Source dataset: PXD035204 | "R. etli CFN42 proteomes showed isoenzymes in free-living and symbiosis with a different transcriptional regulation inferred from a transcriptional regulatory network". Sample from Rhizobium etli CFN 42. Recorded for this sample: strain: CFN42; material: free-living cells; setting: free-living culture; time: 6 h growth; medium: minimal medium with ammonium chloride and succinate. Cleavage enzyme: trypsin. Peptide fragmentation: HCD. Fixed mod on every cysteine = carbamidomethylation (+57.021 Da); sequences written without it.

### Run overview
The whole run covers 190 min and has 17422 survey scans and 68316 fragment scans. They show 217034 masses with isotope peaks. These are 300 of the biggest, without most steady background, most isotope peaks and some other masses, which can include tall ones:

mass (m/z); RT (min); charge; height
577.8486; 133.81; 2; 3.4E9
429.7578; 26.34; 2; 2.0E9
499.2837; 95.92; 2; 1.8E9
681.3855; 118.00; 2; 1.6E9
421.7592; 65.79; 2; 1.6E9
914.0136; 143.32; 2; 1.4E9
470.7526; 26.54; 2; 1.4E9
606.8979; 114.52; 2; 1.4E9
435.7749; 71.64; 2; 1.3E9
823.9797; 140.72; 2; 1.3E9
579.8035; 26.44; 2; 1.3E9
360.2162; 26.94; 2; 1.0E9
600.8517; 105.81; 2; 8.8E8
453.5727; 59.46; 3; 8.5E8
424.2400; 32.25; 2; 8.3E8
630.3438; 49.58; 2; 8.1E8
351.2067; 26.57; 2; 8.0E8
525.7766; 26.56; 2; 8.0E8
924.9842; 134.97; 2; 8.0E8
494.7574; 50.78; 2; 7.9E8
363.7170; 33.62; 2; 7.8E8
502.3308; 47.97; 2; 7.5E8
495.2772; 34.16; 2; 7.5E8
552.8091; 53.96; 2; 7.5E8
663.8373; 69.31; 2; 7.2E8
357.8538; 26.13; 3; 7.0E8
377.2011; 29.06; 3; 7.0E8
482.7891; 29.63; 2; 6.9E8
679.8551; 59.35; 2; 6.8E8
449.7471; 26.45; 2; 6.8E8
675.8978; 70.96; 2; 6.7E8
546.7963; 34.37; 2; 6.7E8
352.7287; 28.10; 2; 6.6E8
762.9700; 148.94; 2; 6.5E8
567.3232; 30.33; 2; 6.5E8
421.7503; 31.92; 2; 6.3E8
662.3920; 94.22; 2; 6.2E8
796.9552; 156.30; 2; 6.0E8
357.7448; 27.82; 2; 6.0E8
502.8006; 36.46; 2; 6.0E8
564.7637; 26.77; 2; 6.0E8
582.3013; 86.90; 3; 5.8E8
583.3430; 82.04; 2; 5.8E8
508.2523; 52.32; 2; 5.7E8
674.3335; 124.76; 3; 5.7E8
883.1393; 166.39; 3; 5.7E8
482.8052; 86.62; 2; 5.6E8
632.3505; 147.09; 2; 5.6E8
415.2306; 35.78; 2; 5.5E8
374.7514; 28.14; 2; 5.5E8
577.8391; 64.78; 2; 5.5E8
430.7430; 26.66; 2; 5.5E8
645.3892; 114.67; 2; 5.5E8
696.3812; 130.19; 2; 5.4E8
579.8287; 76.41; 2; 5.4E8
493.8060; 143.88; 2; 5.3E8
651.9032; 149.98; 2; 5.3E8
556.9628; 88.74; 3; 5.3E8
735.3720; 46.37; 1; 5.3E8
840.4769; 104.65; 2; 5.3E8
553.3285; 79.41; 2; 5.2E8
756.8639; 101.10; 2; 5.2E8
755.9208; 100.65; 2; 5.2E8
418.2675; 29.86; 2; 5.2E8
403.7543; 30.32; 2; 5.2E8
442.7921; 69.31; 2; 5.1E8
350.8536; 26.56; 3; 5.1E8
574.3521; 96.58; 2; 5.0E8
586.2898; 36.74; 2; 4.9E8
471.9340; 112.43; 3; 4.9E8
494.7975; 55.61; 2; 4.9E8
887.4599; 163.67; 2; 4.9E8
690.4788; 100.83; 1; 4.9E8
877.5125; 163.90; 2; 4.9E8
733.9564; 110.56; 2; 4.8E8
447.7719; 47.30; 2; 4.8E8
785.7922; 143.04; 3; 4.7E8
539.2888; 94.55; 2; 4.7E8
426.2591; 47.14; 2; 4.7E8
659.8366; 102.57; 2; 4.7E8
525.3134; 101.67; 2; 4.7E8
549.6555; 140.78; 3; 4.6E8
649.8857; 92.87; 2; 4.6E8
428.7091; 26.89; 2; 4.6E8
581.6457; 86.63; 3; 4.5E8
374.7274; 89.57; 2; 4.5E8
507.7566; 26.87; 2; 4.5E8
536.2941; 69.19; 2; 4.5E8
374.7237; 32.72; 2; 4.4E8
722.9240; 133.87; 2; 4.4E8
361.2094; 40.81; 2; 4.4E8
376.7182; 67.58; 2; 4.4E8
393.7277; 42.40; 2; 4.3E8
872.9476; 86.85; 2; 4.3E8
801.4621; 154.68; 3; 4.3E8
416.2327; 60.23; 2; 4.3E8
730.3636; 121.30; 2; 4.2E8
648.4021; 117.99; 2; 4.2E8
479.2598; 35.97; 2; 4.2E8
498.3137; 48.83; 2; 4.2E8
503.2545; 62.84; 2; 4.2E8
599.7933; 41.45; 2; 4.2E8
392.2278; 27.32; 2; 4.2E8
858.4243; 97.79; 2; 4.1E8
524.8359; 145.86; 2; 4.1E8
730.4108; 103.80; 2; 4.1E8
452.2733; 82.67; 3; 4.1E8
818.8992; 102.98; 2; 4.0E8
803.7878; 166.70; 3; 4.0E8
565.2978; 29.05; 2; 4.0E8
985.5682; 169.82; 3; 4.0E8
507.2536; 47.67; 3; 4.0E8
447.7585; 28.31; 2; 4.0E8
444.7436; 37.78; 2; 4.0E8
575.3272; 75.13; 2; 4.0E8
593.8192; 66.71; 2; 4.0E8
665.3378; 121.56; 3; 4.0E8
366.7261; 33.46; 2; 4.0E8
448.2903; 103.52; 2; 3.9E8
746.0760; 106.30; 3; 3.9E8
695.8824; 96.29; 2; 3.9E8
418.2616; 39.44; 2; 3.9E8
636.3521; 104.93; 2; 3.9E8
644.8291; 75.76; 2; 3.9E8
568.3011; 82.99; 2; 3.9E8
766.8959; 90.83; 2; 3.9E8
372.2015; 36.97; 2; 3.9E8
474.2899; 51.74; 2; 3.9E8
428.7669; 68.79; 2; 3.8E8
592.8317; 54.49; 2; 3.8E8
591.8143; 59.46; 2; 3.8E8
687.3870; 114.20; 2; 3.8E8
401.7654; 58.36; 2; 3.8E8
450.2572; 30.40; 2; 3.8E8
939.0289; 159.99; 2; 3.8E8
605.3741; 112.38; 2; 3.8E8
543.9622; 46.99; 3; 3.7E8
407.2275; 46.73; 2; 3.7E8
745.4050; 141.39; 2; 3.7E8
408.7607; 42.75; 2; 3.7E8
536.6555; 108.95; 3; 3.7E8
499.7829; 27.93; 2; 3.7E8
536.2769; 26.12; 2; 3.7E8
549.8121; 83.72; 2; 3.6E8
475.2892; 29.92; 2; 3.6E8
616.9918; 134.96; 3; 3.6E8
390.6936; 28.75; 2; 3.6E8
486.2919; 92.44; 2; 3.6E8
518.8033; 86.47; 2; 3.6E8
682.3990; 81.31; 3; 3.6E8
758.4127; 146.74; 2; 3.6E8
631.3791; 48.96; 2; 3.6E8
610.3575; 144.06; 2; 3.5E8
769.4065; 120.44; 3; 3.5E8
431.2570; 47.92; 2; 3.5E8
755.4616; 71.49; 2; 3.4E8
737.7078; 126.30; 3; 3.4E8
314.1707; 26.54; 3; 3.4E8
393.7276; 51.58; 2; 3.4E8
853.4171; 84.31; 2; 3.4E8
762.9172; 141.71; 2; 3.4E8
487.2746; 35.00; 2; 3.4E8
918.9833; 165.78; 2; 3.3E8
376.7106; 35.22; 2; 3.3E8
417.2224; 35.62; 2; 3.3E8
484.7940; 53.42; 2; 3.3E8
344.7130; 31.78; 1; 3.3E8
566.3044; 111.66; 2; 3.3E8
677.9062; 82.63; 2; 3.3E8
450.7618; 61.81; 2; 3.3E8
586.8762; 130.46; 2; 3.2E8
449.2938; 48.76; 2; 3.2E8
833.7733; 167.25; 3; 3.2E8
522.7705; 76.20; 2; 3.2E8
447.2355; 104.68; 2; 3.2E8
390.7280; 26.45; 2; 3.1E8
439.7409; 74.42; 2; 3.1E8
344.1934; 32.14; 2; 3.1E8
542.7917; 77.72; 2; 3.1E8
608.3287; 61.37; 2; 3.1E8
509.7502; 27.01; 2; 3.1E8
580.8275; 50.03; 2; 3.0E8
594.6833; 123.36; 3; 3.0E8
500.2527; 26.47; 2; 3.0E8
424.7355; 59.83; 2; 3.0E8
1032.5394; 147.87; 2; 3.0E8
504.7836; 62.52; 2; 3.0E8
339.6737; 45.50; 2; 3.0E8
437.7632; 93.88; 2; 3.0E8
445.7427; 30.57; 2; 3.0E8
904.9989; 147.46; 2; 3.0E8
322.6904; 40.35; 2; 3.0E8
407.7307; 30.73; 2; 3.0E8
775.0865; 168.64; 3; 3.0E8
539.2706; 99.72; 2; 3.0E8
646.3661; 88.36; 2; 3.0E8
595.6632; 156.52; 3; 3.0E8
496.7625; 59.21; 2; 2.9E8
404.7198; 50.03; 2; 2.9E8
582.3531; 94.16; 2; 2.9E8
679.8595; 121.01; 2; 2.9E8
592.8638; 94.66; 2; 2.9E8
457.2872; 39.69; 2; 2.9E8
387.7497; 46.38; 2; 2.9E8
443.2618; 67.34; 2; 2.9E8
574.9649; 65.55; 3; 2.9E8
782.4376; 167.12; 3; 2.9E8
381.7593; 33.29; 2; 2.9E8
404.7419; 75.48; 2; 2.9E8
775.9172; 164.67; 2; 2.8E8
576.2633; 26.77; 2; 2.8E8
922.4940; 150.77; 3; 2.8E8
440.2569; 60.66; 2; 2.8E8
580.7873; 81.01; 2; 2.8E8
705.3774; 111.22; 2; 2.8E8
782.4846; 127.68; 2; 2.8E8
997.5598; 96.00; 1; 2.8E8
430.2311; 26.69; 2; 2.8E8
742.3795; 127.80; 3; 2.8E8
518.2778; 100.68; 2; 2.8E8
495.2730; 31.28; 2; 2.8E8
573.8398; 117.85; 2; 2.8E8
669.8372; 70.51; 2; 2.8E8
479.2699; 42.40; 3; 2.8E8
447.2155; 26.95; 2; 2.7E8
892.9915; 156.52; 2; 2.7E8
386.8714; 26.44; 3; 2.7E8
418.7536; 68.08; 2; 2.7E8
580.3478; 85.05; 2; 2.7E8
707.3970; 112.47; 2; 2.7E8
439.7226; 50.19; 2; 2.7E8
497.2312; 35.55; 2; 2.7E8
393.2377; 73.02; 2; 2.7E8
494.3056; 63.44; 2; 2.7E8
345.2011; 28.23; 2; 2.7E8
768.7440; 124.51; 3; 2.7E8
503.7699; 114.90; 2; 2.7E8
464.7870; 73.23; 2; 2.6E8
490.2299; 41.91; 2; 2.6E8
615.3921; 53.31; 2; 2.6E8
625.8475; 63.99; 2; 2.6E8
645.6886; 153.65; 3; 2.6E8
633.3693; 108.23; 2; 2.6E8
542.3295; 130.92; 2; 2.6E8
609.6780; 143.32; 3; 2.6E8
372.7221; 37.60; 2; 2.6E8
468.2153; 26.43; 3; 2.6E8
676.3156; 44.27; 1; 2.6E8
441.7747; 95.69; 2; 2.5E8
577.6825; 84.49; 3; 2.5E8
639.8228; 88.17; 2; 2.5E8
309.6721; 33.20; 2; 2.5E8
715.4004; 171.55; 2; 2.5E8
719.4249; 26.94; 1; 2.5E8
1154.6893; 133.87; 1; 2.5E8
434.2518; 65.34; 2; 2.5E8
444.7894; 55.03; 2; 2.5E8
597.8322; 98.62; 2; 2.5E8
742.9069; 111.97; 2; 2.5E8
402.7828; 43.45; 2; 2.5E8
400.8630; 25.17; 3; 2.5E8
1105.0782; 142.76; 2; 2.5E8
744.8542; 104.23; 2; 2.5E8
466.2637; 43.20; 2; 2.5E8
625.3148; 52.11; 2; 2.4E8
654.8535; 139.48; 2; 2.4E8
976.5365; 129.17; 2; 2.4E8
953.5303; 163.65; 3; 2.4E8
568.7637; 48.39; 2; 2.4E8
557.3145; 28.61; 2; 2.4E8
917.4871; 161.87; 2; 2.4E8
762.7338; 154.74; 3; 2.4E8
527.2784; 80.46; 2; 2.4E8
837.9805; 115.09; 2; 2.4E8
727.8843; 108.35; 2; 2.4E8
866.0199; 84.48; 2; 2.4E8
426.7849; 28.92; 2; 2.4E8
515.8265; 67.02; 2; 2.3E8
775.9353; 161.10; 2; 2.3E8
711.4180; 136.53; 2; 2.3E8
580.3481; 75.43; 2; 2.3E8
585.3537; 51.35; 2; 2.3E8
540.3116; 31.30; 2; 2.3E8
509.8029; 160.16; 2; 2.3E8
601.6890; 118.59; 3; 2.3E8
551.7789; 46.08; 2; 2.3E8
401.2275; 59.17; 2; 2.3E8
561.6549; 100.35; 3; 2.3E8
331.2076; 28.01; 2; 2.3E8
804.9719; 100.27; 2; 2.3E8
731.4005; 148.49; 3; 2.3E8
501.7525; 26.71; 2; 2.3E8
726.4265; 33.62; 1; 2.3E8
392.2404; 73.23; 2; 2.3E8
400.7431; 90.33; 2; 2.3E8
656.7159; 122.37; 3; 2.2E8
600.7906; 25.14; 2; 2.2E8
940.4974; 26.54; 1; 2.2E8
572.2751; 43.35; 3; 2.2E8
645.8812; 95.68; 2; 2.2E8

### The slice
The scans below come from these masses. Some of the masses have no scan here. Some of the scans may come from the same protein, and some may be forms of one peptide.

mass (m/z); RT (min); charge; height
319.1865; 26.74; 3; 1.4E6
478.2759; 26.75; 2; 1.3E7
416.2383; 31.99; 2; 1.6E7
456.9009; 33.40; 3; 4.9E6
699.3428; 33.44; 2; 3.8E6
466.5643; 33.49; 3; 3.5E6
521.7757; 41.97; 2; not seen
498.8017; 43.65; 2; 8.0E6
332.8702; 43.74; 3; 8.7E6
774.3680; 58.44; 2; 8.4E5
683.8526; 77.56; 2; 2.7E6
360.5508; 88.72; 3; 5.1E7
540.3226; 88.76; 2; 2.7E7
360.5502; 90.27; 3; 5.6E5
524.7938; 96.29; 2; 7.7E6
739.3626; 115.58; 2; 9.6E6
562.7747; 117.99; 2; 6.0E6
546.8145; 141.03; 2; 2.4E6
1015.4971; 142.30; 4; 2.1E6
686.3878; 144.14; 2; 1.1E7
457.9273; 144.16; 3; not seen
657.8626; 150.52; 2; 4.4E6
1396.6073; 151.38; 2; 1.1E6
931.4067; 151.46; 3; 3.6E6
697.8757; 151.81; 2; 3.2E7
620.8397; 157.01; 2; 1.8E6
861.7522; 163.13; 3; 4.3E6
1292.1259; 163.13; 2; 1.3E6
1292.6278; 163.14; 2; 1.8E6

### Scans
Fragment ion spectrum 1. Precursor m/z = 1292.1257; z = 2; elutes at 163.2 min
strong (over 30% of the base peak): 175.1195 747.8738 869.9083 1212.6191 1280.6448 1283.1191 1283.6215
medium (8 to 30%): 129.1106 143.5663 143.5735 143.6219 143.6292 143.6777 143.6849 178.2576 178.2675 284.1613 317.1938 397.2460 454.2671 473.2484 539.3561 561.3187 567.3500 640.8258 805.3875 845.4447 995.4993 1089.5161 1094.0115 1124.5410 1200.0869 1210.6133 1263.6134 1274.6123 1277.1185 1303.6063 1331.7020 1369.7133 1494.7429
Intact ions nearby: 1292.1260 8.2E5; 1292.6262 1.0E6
ID: SPVLGIYDEDVDRESAFEMLAAR
Confidence: almost certain
Protein: ATP-binding protein (RHE_CH01181, Q2KB00)
Peak identities:
175.1195,y1
317.1938,y3
561.3187,y5
995.4993,y9
1124.5410,y10
1280.6448,y11
640.8258,y11²⁺
1494.7429,y13
747.8738,y13²⁺
805.3875,y14²⁺
869.9083,y15²⁺
1094.0115,y19²⁺
1200.0869,y21²⁺
284.1613,b3
397.2460,b4
454.2671,b5
567.3500,b6
845.4447,b8
1089.5161,b10
1303.6063,b12
1263.6134,y11-NH3
539.3561,a6
1283.1191,precursor-H2O²⁺
1283.6215,precursor-NH3²⁺

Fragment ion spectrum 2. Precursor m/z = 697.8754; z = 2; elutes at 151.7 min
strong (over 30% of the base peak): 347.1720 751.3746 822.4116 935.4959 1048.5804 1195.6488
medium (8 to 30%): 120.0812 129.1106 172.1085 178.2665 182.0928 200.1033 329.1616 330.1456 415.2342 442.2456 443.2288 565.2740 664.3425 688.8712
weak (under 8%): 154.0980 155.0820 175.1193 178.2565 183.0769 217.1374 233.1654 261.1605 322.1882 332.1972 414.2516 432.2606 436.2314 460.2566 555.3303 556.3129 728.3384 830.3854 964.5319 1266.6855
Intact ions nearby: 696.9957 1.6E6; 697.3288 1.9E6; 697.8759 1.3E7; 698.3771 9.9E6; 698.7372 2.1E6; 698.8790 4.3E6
ID: QAFLLASVENFR
Confidence: almost certain
Protein: Two-component response regulator protein (tcrX, Q2K547)
Peak identities:
175.1193,y1
322.1882,y2
436.2314,y3
565.2740,y4
664.3425,y5
751.3746,y6
822.4116,y7
935.4959,y8
1048.5804,y9
1195.6488,y10
1266.6855,y11
200.1033,b2
347.1720,b3
460.2566,b4
182.0928,b2-H2O
183.0769,b2-NH3
329.1616,b3-H2O
330.1456,b3-NH3
442.2456,b4-H2O
443.2288,b4-NH3
555.3303,b5-H2O
556.3129,b5-NH3
172.1085,a2
432.2606,a4
688.8712,precursor-H2O²⁺
233.1654,internal-FL-CO
261.1605,internal-FL
332.1972,internal-AFL
120.0812,imm F

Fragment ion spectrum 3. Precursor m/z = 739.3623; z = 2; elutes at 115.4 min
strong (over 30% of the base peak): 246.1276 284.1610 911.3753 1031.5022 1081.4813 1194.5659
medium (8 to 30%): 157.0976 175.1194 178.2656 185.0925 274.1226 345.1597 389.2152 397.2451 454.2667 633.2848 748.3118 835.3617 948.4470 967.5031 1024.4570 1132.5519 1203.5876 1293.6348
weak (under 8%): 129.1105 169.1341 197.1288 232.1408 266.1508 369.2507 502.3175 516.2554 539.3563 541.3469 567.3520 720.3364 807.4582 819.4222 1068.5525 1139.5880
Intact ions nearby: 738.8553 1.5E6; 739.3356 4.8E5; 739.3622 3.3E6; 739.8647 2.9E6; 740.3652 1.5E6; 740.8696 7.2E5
Against scan 1, this peptide measures about 1105.53 Da lighter. Shared peaks include that scan's b3, b4, b5, b6 and y1. Moved by the same mass: scan 1's y13 to 389.2152 (y3 here).
ID: SPVLGIYDEDVDR
Confidence: highly likely
Protein: ATP-binding protein (RHE_CH01181, Q2KB00)
Peak identities:
175.1194,y1
389.2152,y3
633.2848,y5
748.3118,y6
911.3753,y7
1024.4570,y8
1081.4813,y9
1194.5659,y10
1293.6348,y11
185.0925,b2
284.1610,b3
397.2451,b4
454.2667,b5
567.3520,b6
266.1508,b3-H2O
157.0976,a2
369.2507,a4
539.3563,a6
169.1341,internal-PV-CO
197.1288,internal-PV
Another precursor seems to contribute: CIATPDM[+15.9949]MPLVGR, charge 2, m/z 738.85; its peaks: y2 232.1408, b2 274.1226, b3 345.1597, y5 541.3469, y7 819.4222, y9 1031.5022, y10 1132.5519, y11 1203.5876

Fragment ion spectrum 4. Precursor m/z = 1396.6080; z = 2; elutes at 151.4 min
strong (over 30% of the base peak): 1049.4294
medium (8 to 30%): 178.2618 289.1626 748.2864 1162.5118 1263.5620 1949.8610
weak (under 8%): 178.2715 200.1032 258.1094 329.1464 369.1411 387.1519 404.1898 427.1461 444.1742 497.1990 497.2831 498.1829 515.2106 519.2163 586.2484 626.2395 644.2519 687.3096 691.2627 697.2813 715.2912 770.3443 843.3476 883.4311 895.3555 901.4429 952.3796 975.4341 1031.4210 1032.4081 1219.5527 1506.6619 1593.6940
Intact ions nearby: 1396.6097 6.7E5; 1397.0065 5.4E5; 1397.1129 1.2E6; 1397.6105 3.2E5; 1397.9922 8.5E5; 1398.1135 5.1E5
ID: AQEDAAEQPGTTSGWTLPGFGGDDDNR
Confidence: almost certain
Protein: ATP-binding protein (RHE_CH01181, Q2KB00)
Peak identities:
289.1626,y2
404.1898,y3
519.2163,y4
691.2627,y6
748.2864,y7
895.3555,y8
952.3796,y9
1049.4294,y10
1162.5118,y11
1263.5620,y12
1506.6619,y14
1593.6940,y15
1949.8610,y19
975.4341,y19²⁺
200.1032,b2
329.1464,b3
444.1742,b4
515.2106,b5
586.2484,b6
715.2912,b7
843.3476,b8
1031.4210,y10-H2O
1032.4081,y10-NH3
427.1461,b4-NH3
497.1990,b5-H2O
498.1829,b5-NH3
697.2813,b7-H2O
258.1094,internal-QE
387.1519,internal-EDAA

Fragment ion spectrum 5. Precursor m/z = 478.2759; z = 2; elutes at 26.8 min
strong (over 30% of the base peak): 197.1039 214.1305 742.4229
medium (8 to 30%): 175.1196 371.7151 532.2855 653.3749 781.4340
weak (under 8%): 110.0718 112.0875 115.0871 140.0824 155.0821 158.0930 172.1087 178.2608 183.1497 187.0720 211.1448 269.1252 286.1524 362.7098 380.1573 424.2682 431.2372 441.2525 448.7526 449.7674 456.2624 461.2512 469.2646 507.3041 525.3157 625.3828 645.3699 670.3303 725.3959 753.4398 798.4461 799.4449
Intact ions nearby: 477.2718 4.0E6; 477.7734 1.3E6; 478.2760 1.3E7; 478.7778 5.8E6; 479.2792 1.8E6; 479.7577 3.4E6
ID: GRPLTQQR
Confidence: almost certain
Protein: tRNA (guanine-N(1)-)-methyltransferase (trmD, Q2K380)
Peak identities:
175.1196,y1
431.2372,y3
532.2855,y4
645.3699,y5
742.4229,y6
371.7151,y6²⁺
449.7674,y7²⁺
214.1305,b2
424.2682,b4
525.3157,b5
653.3749,b6
781.4340,b7
158.0930,y1-NH3
286.1524,y2-NH3
725.3959,y6-NH3
362.7098,y6-H2O²⁺
441.2525,y7-NH3²⁺
197.1039,b2-NH3
507.3041,b5-H2O
625.3828,a6
753.4398,a7
183.1497,internal-PL-CO
211.1448,internal-PL
112.0875,imm R-NH3

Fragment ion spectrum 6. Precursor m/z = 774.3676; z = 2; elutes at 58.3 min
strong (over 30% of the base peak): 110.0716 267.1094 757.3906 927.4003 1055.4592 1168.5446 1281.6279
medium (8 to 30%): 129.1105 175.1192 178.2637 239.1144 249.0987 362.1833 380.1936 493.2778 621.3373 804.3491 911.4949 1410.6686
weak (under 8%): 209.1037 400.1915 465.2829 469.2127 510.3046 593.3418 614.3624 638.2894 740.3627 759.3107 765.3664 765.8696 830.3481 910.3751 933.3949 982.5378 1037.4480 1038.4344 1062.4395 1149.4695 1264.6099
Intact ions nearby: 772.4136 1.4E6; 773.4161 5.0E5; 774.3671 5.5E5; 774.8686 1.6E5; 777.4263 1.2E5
ID: HELLQPAYCSSSR
Confidence: highly likely
Next best: HELLQPGYCSSTR - less likely
The evidence is split between these peptides.
Protein: Uncharacterized protein (RHE_CH02600, Q2K714)
Peak identities (first sequence):
175.1192,y1
759.3107,y6
830.3481,y7
927.4003,y8
1055.4592,y9
1168.5446,y10
1281.6279,y11
1410.6686,y12
267.1094,b2
380.1936,b3
493.2778,b4
621.3373,b5
910.3751,y8-NH3
1037.4480,y9-H2O
1038.4344,y9-NH3
1264.6099,y11-NH3
249.0987,b2-H2O
362.1833,b3-H2O
239.1144,a2
465.2829,a4
593.3418,a5
765.3664,precursor-H2O²⁺
110.0716,imm H
765.8696,precursor-H2O²⁺ iso1

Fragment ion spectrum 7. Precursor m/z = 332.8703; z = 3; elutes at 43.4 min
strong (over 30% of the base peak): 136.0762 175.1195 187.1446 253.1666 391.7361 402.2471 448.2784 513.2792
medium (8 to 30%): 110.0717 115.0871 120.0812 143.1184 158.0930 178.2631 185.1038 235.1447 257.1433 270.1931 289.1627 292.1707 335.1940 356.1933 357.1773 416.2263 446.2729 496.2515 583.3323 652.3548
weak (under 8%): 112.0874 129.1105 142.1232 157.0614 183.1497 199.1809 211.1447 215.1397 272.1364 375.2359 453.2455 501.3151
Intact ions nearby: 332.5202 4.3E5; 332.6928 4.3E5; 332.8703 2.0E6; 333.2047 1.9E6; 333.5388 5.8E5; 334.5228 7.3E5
ID: TLIRPPSGR
Confidence: almost certain
Protein: ATP-binding protein (RHE_CH01181, Q2KB00)
Peak identities:
175.1195,y1
416.2263,y4
513.2792,y5
257.1433,y5²⁺
335.1940,y6²⁺
391.7361,y7²⁺
448.2784,y8²⁺
215.1397,b2
158.0930,y1-NH3
496.2515,y5-NH3
652.3548,y6-NH3
187.1446,a2
270.1931,internal-IR
112.0874,imm R-NH3

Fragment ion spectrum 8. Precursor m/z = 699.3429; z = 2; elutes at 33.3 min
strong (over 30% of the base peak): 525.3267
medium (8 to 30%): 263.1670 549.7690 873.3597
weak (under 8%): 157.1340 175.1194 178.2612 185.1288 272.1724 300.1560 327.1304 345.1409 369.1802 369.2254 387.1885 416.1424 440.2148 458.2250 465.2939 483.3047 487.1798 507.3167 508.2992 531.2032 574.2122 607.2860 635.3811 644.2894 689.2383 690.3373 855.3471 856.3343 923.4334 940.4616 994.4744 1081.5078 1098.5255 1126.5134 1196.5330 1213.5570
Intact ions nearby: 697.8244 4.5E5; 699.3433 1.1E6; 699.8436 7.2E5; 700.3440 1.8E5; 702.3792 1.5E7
ID: AIDSAGENDPRPR
Confidence: almost certain
Protein: tRNA (guanine-N(1)-)-methyltransferase (trmD, Q2K380)
Peak identities:
175.1194,y1
272.1724,y2
525.3267,y4
940.4616,y8
1098.5255,y10
549.7690,y10²⁺
1213.5570,y11
607.2860,y11²⁺
185.1288,b2
300.1560,b3
387.1885,b4
458.2250,b5
644.2894,b7
873.3597,b9
1126.5134,b11
507.3167,y4-H2O
508.2992,y4-NH3
923.4334,y8-NH3
994.4744,y9-NH3
1081.5078,y10-NH3
1196.5330,y11-NH3
369.1802,b4-H2O
440.2148,b5-H2O
855.3471,b9-H2O
856.3343,b9-NH3
157.1340,a2
690.3373,precursor-H2O²⁺
327.1304,internal-NDP
345.1409,internal-SAGE
416.1424,internal-GEND

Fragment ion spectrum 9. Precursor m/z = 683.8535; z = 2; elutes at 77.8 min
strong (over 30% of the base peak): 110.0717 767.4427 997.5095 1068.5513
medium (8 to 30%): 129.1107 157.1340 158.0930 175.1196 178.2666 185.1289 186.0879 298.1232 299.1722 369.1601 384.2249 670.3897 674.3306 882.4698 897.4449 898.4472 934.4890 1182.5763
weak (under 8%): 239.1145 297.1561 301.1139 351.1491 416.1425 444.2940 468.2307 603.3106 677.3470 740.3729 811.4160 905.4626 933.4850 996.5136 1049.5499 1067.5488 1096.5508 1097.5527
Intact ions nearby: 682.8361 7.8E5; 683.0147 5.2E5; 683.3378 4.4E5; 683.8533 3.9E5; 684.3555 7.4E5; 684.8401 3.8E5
ID: AINADDPPEAVVR
Confidence: almost certain
Protein: Hemolysin protein (RHE_CH03824, Q2K3L4)
Peak identities:
175.1196,y1
444.2940,y4
670.3897,y6
767.4427,y7
384.2249,y7²⁺
882.4698,y8
1182.5763,y11
185.1289,b2
299.1722,b3
158.0930,y1-NH3
157.1340,a2
186.0879,internal-NA
301.1139,internal-NAD
416.1425,internal-NADD

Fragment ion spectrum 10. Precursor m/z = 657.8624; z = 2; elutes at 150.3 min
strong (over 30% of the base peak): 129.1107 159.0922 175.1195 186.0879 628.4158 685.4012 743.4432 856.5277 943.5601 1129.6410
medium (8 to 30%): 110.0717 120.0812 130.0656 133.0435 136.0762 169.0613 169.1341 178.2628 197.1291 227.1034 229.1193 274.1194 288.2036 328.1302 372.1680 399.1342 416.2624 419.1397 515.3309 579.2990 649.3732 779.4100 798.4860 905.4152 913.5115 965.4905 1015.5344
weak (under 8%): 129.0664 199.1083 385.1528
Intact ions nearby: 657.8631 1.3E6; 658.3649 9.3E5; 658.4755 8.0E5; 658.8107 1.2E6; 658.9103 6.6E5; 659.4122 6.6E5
ID: GQWSLDLVQIR
Confidence: almost certain
Protein: tRNA (guanine-N(1)-)-methyltransferase (trmD, Q2K380)
Peak identities:
175.1195,y1
288.2036,y2
416.2624,y3
515.3309,y4
628.4158,y5
743.4432,y6
856.5277,y7
943.5601,y8
1129.6410,y9
186.0879,b2
372.1680,b3
169.0613,b2-NH3
229.1193,internal-LD
274.1194,internal-WS
159.0922,imm W

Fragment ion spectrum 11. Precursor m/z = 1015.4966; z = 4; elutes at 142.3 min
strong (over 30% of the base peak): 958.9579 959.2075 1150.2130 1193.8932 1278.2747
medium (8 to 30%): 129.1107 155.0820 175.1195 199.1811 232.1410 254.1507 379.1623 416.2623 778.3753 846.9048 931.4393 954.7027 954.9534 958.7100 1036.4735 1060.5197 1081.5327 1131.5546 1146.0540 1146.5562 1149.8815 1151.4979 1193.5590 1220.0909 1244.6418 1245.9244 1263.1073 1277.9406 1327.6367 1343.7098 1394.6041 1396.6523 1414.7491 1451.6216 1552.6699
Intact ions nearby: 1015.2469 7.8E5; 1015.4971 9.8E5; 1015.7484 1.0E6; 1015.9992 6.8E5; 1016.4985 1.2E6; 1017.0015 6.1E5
ID: ILPGVMGNDLSGLHESFEGGLLEHPHYTRPQEWEGR with an M+1 precursor
Confidence: highly likely
Protein: tRNA (guanine-N(1)-)-methyltransferase (trmD, Q2K380)
Peak identities:
175.1195,y1
232.1410,y2
778.3753,y12²⁺
846.9048,y13²⁺
1081.5327,y18²⁺
1146.0540,y19²⁺
1263.1073,y21²⁺
1327.6367,y22²⁺
1149.8815,y30³⁺
1193.5590,y31³⁺
1277.9406,y34³⁺
958.7100,y34⁴⁺
958.9579,y15-H2O²⁺
199.1811,a2
254.1507,internal-PGV
1146.5562,y19²⁺ iso1
1150.2130,y30³⁺ iso1
1193.8932,y31³⁺ iso1
1278.2747,y34³⁺ iso1

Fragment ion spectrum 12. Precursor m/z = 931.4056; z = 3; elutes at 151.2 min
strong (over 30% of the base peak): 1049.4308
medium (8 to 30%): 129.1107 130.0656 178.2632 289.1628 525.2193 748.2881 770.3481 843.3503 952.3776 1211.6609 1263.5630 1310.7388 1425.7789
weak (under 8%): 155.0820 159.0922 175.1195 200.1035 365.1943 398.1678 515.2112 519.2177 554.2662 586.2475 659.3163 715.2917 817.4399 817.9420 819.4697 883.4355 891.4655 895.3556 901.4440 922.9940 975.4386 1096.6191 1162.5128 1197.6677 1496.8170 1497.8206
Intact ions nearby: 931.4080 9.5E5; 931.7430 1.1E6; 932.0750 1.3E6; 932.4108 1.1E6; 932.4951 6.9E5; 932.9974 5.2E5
Same neutral mass as scan 4, in a different charge state and at about the same time. The peaks in common include that scan's y4, y7, y8, y9, y10, y11, y12 and y19²⁺.
ID: AQEDAAEQPGTTSGWTLPGFGGDDDNR
Confidence: almost certain
Protein: ATP-binding protein (RHE_CH01181, Q2KB00)
Peak identities:
175.1195,y1
289.1628,y2
519.2177,y4
748.2881,y7
895.3556,y8
952.3776,y9
1049.4308,y10
525.2193,y10²⁺
1162.5128,y11
1263.5630,y12
975.4386,y19²⁺
200.1035,b2
515.2112,b5
586.2475,b6
715.2917,b7
843.3503,b8
155.0820,internal-PG
159.0922,imm W

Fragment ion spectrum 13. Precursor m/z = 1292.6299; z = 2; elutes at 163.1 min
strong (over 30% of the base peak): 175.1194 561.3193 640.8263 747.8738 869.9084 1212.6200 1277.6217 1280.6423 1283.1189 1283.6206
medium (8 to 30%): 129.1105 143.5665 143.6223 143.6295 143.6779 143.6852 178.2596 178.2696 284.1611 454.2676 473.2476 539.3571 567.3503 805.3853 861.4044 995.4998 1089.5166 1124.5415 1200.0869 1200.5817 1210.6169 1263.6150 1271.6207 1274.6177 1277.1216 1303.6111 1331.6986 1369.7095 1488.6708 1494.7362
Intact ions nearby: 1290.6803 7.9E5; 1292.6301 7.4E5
ID: SPVLGIYDEDVDRESAFEMLAAR with an M+1 precursor
Confidence: almost certain
Protein: ATP-binding protein (RHE_CH01181, Q2KB00)
Peak identities:
175.1194,y1
561.3193,y5
995.4998,y9
1124.5415,y10
1280.6423,y11
640.8263,y11²⁺
1494.7362,y13
747.8738,y13²⁺
805.3853,y14²⁺
869.9084,y15²⁺
1200.0869,y21²⁺
284.1611,b3
454.2676,b5
567.3503,b6
1089.5166,b10
1303.6111,b12
1263.6150,y11-NH3
539.3571,a6
1283.1189,precursor-H2O²⁺
1283.6206,precursor-NH3²⁺
1200.5817,y21²⁺ iso1

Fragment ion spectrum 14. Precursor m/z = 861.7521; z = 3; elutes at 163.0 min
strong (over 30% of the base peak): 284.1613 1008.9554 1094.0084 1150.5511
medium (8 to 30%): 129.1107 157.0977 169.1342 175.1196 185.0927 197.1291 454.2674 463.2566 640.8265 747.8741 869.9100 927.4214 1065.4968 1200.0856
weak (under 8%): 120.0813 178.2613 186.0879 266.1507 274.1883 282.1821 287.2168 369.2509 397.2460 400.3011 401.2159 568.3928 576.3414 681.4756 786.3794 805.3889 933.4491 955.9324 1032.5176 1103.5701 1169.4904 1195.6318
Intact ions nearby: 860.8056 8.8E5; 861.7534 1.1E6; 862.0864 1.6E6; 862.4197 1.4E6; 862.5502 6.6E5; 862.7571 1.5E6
Same neutral mass as scan 1, at another charge and at about the same time. The peaks in common include that scan's b5, y1, y11²⁺, y13²⁺, y14²⁺, y15²⁺, y19²⁺ and y21²⁺.
ID: SPVLGIYDEDVDRESAFEMLAAR
Confidence: almost certain
Protein: ATP-binding protein (RHE_CH01181, Q2KB00)
Peak identities:
175.1196,y1
640.8265,y11²⁺
747.8741,y13²⁺
805.3889,y14²⁺
869.9100,y15²⁺
927.4214,y16²⁺
1008.9554,y17²⁺
1065.4968,y18²⁺
1094.0084,y19²⁺
1150.5511,y20²⁺
1200.0856,y21²⁺
185.0927,b2
284.1613,b3
397.2460,b4
454.2674,b5
266.1507,b3-H2O
157.0977,a2
369.2509,a4
169.1342,internal-PV-CO
197.1291,internal-PV
120.0813,imm F
Another precursor seems to contribute: HEYTALAFVPGTQPFDM[+15.9949]FDPER, charge 3, m/z 862.07; its peaks: y3 401.2159, b7 786.3794, b8 933.4491, b9 1032.5176, y9 1169.4904

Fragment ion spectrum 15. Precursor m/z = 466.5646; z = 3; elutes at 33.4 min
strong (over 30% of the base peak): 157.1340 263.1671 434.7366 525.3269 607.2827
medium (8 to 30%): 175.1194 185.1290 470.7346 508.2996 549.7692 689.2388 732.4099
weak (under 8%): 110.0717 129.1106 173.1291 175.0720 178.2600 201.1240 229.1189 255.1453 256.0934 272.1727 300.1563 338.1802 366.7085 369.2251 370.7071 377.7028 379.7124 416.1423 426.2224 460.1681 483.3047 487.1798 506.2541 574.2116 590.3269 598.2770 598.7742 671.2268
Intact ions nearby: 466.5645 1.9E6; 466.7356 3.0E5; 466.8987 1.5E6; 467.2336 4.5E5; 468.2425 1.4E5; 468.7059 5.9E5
The same neutral mass as scan 8, in a different charge state and at about the same time. Recurring here: scan 8's b2, b3, y1, y2, y4, y10²⁺ and y11²⁺.
ID: AIDSAGENDPRPR
Confidence: almost certain
Protein: tRNA (guanine-N(1)-)-methyltransferase (trmD, Q2K380)
Peak identities:
175.1194,y1
272.1727,y2
525.3269,y4
263.1671,y4²⁺
377.7028,y6²⁺
470.7346,y8²⁺
506.2541,y9²⁺
549.7692,y10²⁺
607.2827,y11²⁺
185.1290,b2
300.1563,b3
255.1453,y2-NH3
508.2996,y4-NH3
598.2770,y11-H2O²⁺
598.7742,y11-NH3²⁺
157.1340,a2
201.1240,internal-ID-CO
229.1189,internal-ID
416.1423,internal-GEND

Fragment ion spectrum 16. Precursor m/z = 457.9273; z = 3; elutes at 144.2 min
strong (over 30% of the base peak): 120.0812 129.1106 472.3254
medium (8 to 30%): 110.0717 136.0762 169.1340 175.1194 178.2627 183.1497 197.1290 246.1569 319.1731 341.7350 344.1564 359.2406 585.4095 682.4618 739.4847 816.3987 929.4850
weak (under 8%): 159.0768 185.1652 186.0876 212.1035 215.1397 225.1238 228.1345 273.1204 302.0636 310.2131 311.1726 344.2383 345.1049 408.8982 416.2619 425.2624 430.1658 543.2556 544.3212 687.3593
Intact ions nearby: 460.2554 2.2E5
ID: TTVAEMGPLLLAR
Confidence: almost certain
Protein: ATP-binding protein (RHE_CH01181, Q2KB00)
Peak identities:
175.1194,y1
246.1569,y2
359.2406,y3
472.3254,y4
585.4095,y5
682.4618,y6
341.7350,y6²⁺
739.4847,y7
Another precursor seems to contribute: FPVVLEDFHIR, charge 3, m/z 457.92; its peaks: y3 425.2624, y5 687.3593, y6 816.3987, y7 929.4850

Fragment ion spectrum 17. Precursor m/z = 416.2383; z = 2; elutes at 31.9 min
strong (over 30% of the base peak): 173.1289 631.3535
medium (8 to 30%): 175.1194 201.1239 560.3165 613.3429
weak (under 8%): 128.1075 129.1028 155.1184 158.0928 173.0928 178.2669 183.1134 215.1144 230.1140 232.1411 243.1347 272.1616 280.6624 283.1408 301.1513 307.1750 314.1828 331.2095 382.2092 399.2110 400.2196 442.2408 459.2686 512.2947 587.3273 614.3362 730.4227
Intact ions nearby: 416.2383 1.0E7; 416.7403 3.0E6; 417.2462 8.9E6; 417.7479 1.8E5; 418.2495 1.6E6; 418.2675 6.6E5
ID: TVATQVGR
Confidence: almost certain
Protein: ATP-binding protein (RHE_CH01181, Q2KB00)
Peak identities:
175.1194,y1
232.1411,y2
331.2095,y3
459.2686,y4
560.3165,y5
280.6624,y5²⁺
631.3535,y6
730.4227,y7
201.1239,b2
272.1616,b3
158.0928,y1-NH3
215.1144,y2-NH3
314.1828,y3-NH3
442.2408,y4-NH3
613.3429,y6-H2O
307.1750,y6-H2O²⁺
183.1134,b2-H2O
173.1289,a2
173.0928,internal-AT
230.1140,internal-TQ
283.1408,internal-ATQ-H2O
301.1513,internal-ATQ
400.2196,internal-VATQ

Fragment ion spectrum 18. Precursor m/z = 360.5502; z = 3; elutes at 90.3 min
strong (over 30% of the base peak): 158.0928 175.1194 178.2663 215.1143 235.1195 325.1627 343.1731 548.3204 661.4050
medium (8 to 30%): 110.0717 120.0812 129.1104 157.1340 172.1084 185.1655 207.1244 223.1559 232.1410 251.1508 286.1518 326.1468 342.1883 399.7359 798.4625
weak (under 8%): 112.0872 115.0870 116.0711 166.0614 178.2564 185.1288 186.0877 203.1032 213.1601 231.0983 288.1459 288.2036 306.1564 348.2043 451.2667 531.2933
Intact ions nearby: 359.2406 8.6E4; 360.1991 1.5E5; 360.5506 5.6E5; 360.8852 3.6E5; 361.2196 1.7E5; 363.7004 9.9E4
ID: IAPHLPYLR
Confidence: almost certain
Protein: Two-component response regulator protein (tcrX, Q2K547)
Peak identities:
175.1194,y1
288.2036,y2
451.2667,y3
548.3204,y4
661.4050,y5
798.4625,y6
399.7359,y6²⁺
185.1288,b2
158.0928,y1-NH3
531.2933,y4-NH3
157.1340,a2
207.1244,internal-PH-CO
223.1559,internal-HL-CO
235.1195,internal-PH
251.1508,internal-HL
306.1564,internal-APH
348.2043,internal-PHL
110.0717,imm H
112.0872,imm R-NH3

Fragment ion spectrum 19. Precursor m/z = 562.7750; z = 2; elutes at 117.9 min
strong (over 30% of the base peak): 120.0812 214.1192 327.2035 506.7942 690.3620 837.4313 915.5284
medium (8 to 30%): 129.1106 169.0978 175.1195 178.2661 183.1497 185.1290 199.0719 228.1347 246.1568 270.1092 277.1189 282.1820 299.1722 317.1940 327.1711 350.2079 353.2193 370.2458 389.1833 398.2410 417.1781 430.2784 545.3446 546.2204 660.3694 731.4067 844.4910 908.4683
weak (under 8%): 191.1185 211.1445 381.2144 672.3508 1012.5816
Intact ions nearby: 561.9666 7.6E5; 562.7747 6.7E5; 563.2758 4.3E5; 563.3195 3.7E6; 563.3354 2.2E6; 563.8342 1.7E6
ID: ESAFEMLAAR
Confidence: almost certain
Protein: ATP-binding protein (RHE_CH01181, Q2KB00)
Peak identities:
175.1195,y1
246.1568,y2
317.1940,y3
430.2784,y4
690.3620,y6
837.4313,y7
908.4683,y8
672.3508,y6-H2O
199.0719,b2-H2O
270.1092,b3-H2O
417.1781,b4-H2O
546.2204,b5-H2O
120.0812,imm F

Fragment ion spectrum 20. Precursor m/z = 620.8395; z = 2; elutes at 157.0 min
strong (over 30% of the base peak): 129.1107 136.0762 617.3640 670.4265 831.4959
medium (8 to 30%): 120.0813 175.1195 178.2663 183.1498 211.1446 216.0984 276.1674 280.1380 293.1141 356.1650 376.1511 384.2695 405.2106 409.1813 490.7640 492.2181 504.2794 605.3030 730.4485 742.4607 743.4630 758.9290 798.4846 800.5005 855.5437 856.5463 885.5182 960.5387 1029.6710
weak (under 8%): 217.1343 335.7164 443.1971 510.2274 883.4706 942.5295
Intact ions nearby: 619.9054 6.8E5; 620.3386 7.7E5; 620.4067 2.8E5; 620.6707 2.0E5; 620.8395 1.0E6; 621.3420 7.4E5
ID: unassigned

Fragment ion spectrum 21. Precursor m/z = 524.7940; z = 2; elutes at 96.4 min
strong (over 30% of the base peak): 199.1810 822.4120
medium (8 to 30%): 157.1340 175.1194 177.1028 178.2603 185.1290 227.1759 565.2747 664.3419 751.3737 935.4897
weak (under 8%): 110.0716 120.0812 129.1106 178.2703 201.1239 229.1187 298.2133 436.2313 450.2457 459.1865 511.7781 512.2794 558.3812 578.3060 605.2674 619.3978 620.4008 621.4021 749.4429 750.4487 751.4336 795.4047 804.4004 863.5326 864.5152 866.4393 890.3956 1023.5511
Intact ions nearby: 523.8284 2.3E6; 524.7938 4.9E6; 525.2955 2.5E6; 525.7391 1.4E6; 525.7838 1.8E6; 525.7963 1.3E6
Against scan 2, the neutral mass is about 346.16 Da lighter. Shared peaks include that scan's y1, y3, y4, y5, y6, y7 and y8.
ID: LLASVENFR
Confidence: almost certain
Protein: Two-component response regulator protein (tcrX, Q2K547)
Peak identities:
175.1194,y1
436.2313,y3
565.2747,y4
664.3419,y5
751.3737,y6
822.4120,y7
935.4897,y8
227.1759,b2
298.2133,b3
804.4004,y7-H2O
199.1810,a2
157.1340,internal-LA-CO
185.1290,internal-LA
201.1239,internal-VE-CO
229.1187,internal-VE
120.0812,imm F

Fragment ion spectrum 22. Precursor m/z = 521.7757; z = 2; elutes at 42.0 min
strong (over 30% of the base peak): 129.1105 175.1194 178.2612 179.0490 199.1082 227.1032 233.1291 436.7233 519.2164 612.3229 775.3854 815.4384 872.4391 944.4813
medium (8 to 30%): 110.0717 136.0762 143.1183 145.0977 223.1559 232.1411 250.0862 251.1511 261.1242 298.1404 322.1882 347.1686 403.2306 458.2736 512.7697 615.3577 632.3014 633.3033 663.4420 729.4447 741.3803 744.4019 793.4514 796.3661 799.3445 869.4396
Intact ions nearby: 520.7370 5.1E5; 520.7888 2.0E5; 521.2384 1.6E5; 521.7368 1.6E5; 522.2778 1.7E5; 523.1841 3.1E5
ID: GIPYSGVHGR
Confidence: highly likely
Protein: Transcriptional regulator protein (RHE_PF00563, Q2JY85)
Peak identities:
175.1194,y1
232.1411,y2
612.3229,y6
775.3854,y7
872.4391,y8
436.7233,y8²⁺
143.1183,a2
512.7697,precursor-H2O²⁺
110.0717,imm H
136.0762,imm Y

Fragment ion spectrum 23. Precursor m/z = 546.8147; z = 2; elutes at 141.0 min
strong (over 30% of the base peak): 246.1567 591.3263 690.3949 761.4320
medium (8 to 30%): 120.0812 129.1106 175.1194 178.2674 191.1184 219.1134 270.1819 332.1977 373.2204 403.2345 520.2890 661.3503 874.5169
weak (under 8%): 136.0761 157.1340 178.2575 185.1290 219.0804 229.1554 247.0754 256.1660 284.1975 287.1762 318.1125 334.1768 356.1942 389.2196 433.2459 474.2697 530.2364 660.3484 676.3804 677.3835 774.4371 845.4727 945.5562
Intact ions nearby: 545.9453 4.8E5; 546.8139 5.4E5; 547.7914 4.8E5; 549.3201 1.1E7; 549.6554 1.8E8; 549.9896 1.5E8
ID: FALAVAFPTR
Confidence: almost certain
Protein: Hemolysin protein (RHE_CH03824, Q2K3L4)
Peak identities:
175.1194,y1
373.2204,y3
520.2890,y4
591.3263,y5
690.3949,y6
761.4320,y7
874.5169,y8
945.5562,y9
219.1134,b2
332.1977,b3
403.2345,b4
356.1942,y3-NH3
191.1184,a2
157.1340,internal-AL-CO
185.1290,internal-AL
256.1660,internal-ALA
284.1975,internal-LAV
389.2196,internal-AVAF
120.0812,imm F

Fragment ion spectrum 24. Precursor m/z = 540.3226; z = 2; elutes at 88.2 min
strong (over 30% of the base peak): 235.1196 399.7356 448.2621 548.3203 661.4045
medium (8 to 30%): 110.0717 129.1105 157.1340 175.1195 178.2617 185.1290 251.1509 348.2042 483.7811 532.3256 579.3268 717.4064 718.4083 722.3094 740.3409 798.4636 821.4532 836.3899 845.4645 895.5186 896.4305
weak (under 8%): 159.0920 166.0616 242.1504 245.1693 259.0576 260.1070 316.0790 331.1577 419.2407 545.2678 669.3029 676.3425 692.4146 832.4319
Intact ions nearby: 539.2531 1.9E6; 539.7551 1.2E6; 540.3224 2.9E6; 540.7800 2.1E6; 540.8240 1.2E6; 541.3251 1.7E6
The same neutral mass as scan 18, in a different charge state, but 2 min earlier. Shared peaks include scan 18's b2, y1, y4, y5, y6 and y6²⁺.
ID: IAPHLPYLR
Confidence: almost certain
Protein: Two-component response regulator protein (tcrX, Q2K547)
Peak identities:
175.1195,y1
548.3203,y4
661.4045,y5
798.4636,y6
399.7356,y6²⁺
895.5186,y7
448.2621,y7²⁺
483.7811,y8²⁺
185.1290,b2
419.2407,b4
532.3256,b5
157.1340,a2
235.1196,internal-PH
251.1509,internal-HL
348.2042,internal-PHL
110.0717,imm H

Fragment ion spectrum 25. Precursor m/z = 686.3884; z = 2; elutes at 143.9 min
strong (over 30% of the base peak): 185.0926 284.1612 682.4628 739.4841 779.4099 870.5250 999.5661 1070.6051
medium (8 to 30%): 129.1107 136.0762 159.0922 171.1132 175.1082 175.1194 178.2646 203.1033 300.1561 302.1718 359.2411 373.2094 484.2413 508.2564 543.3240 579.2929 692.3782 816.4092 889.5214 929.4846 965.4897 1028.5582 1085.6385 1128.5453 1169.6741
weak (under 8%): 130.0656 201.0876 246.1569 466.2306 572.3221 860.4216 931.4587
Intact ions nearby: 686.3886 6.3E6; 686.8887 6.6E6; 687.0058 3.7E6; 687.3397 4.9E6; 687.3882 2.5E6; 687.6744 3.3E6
Same neutral mass as scan 16, in a different charge state and at about the same time. Shared peaks include scan 16's y1, y2, y3, y6 and y7.
ID: TTVAEMGPLLLAR
Confidence: almost certain
Protein: ATP-binding protein (RHE_CH01181, Q2KB00)
Peak identities:
175.1194,y1
246.1569,y2
359.2411,y3
682.4628,y6
739.4841,y7
870.5250,y8
999.5661,y9
1070.6051,y10
1169.6741,y11
203.1033,b2
302.1718,b3
373.2094,b4
185.0926,b2-H2O
284.1612,b3-H2O
484.2413,b5-H2O
175.1082,a2
171.1132,internal-VA
201.0876,internal-AE
300.1561,internal-VAE

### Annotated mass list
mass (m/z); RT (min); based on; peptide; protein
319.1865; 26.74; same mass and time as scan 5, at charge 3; GRPLTQQR; trmD
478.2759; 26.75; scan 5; GRPLTQQR; trmD
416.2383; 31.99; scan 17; TVATQVGR; ATP-binding protein (Q2KB00)
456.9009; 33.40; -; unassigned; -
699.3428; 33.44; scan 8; AIDSAGENDPRPR; trmD
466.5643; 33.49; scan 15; AIDSAGENDPRPR; trmD
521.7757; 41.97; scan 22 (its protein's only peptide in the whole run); GIPYSGVHGR; Transcriptional regulator protein (Q2JY85) (rests on one peptide)
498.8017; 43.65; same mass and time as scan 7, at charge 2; TLIRPPSGR; ATP-binding protein (Q2KB00)
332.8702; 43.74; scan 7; TLIRPPSGR; ATP-binding protein (Q2KB00)
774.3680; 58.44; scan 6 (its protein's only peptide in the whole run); HELLQPAYCSSSR; Uncharacterized protein (Q2K714) (rests on one peptide)
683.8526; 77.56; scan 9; AINADDPPEAVVR; Hemolysin protein (Q2K3L4)
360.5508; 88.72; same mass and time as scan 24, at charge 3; IAPHLPYLR; tcrX
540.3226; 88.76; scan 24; IAPHLPYLR; tcrX
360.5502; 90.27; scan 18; IAPHLPYLR; tcrX
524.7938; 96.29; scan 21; LLASVENFR; tcrX
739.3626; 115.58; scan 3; SPVLGIYDEDVDR; ATP-binding protein (Q2KB00)
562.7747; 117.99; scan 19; ESAFEMLAAR; ATP-binding protein (Q2KB00)
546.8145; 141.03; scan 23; FALAVAFPTR; Hemolysin protein (Q2K3L4)
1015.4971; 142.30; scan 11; ILPGVMGNDLSGLHESFEGGLLEHPHYTRPQEWEGR with an M+1 precursor; trmD
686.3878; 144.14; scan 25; TTVAEMGPLLLAR; ATP-binding protein (Q2KB00)
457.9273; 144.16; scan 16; TTVAEMGPLLLAR; ATP-binding protein (Q2KB00)
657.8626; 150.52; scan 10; GQWSLDLVQIR; trmD
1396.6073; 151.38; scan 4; AQEDAAEQPGTTSGWTLPGFGGDDDNR; ATP-binding protein (Q2KB00)
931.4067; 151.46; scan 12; AQEDAAEQPGTTSGWTLPGFGGDDDNR; ATP-binding protein (Q2KB00)
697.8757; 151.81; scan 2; QAFLLASVENFR; tcrX
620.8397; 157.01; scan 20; unassigned; -
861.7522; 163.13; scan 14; SPVLGIYDEDVDRESAFEMLAAR; ATP-binding protein (Q2KB00)
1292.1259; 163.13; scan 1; SPVLGIYDEDVDRESAFEMLAAR; ATP-binding protein (Q2KB00)
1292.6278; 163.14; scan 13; SPVLGIYDEDVDRESAFEMLAAR with an M+1 precursor; ATP-binding protein (Q2KB00)

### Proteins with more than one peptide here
- Scans 1, 3, 4, 7, 12, 13, 14, 16, 17, 19 and 25: 7 peptides of ATP-binding protein (RHE_CH01181, Q2KB00). These scans cover residues 118-130, 386-394, 410-432, 445-471 and 499-506 of its 518 residues.
- Scans 2, 18, 21 and 24: 3 peptides of Two-component response regulator protein (tcrX, Q2K547). These scans cover residues 7-15 and 97-108 of its 264 residues.
- Scans 5, 8, 10, 11 and 15: 4 peptides of tRNA (guanine-N(1)-)-methyltransferase (trmD, Q2K380). These scans cover residues 31-41, 72-84, 91-98 and 155-190 of its 233 residues.
- Scans 9 and 23: 2 peptides of Hemolysin protein (RHE_CH03824, Q2K3L4). These scans cover residues 106-115 and 200-212 of its 411 residues.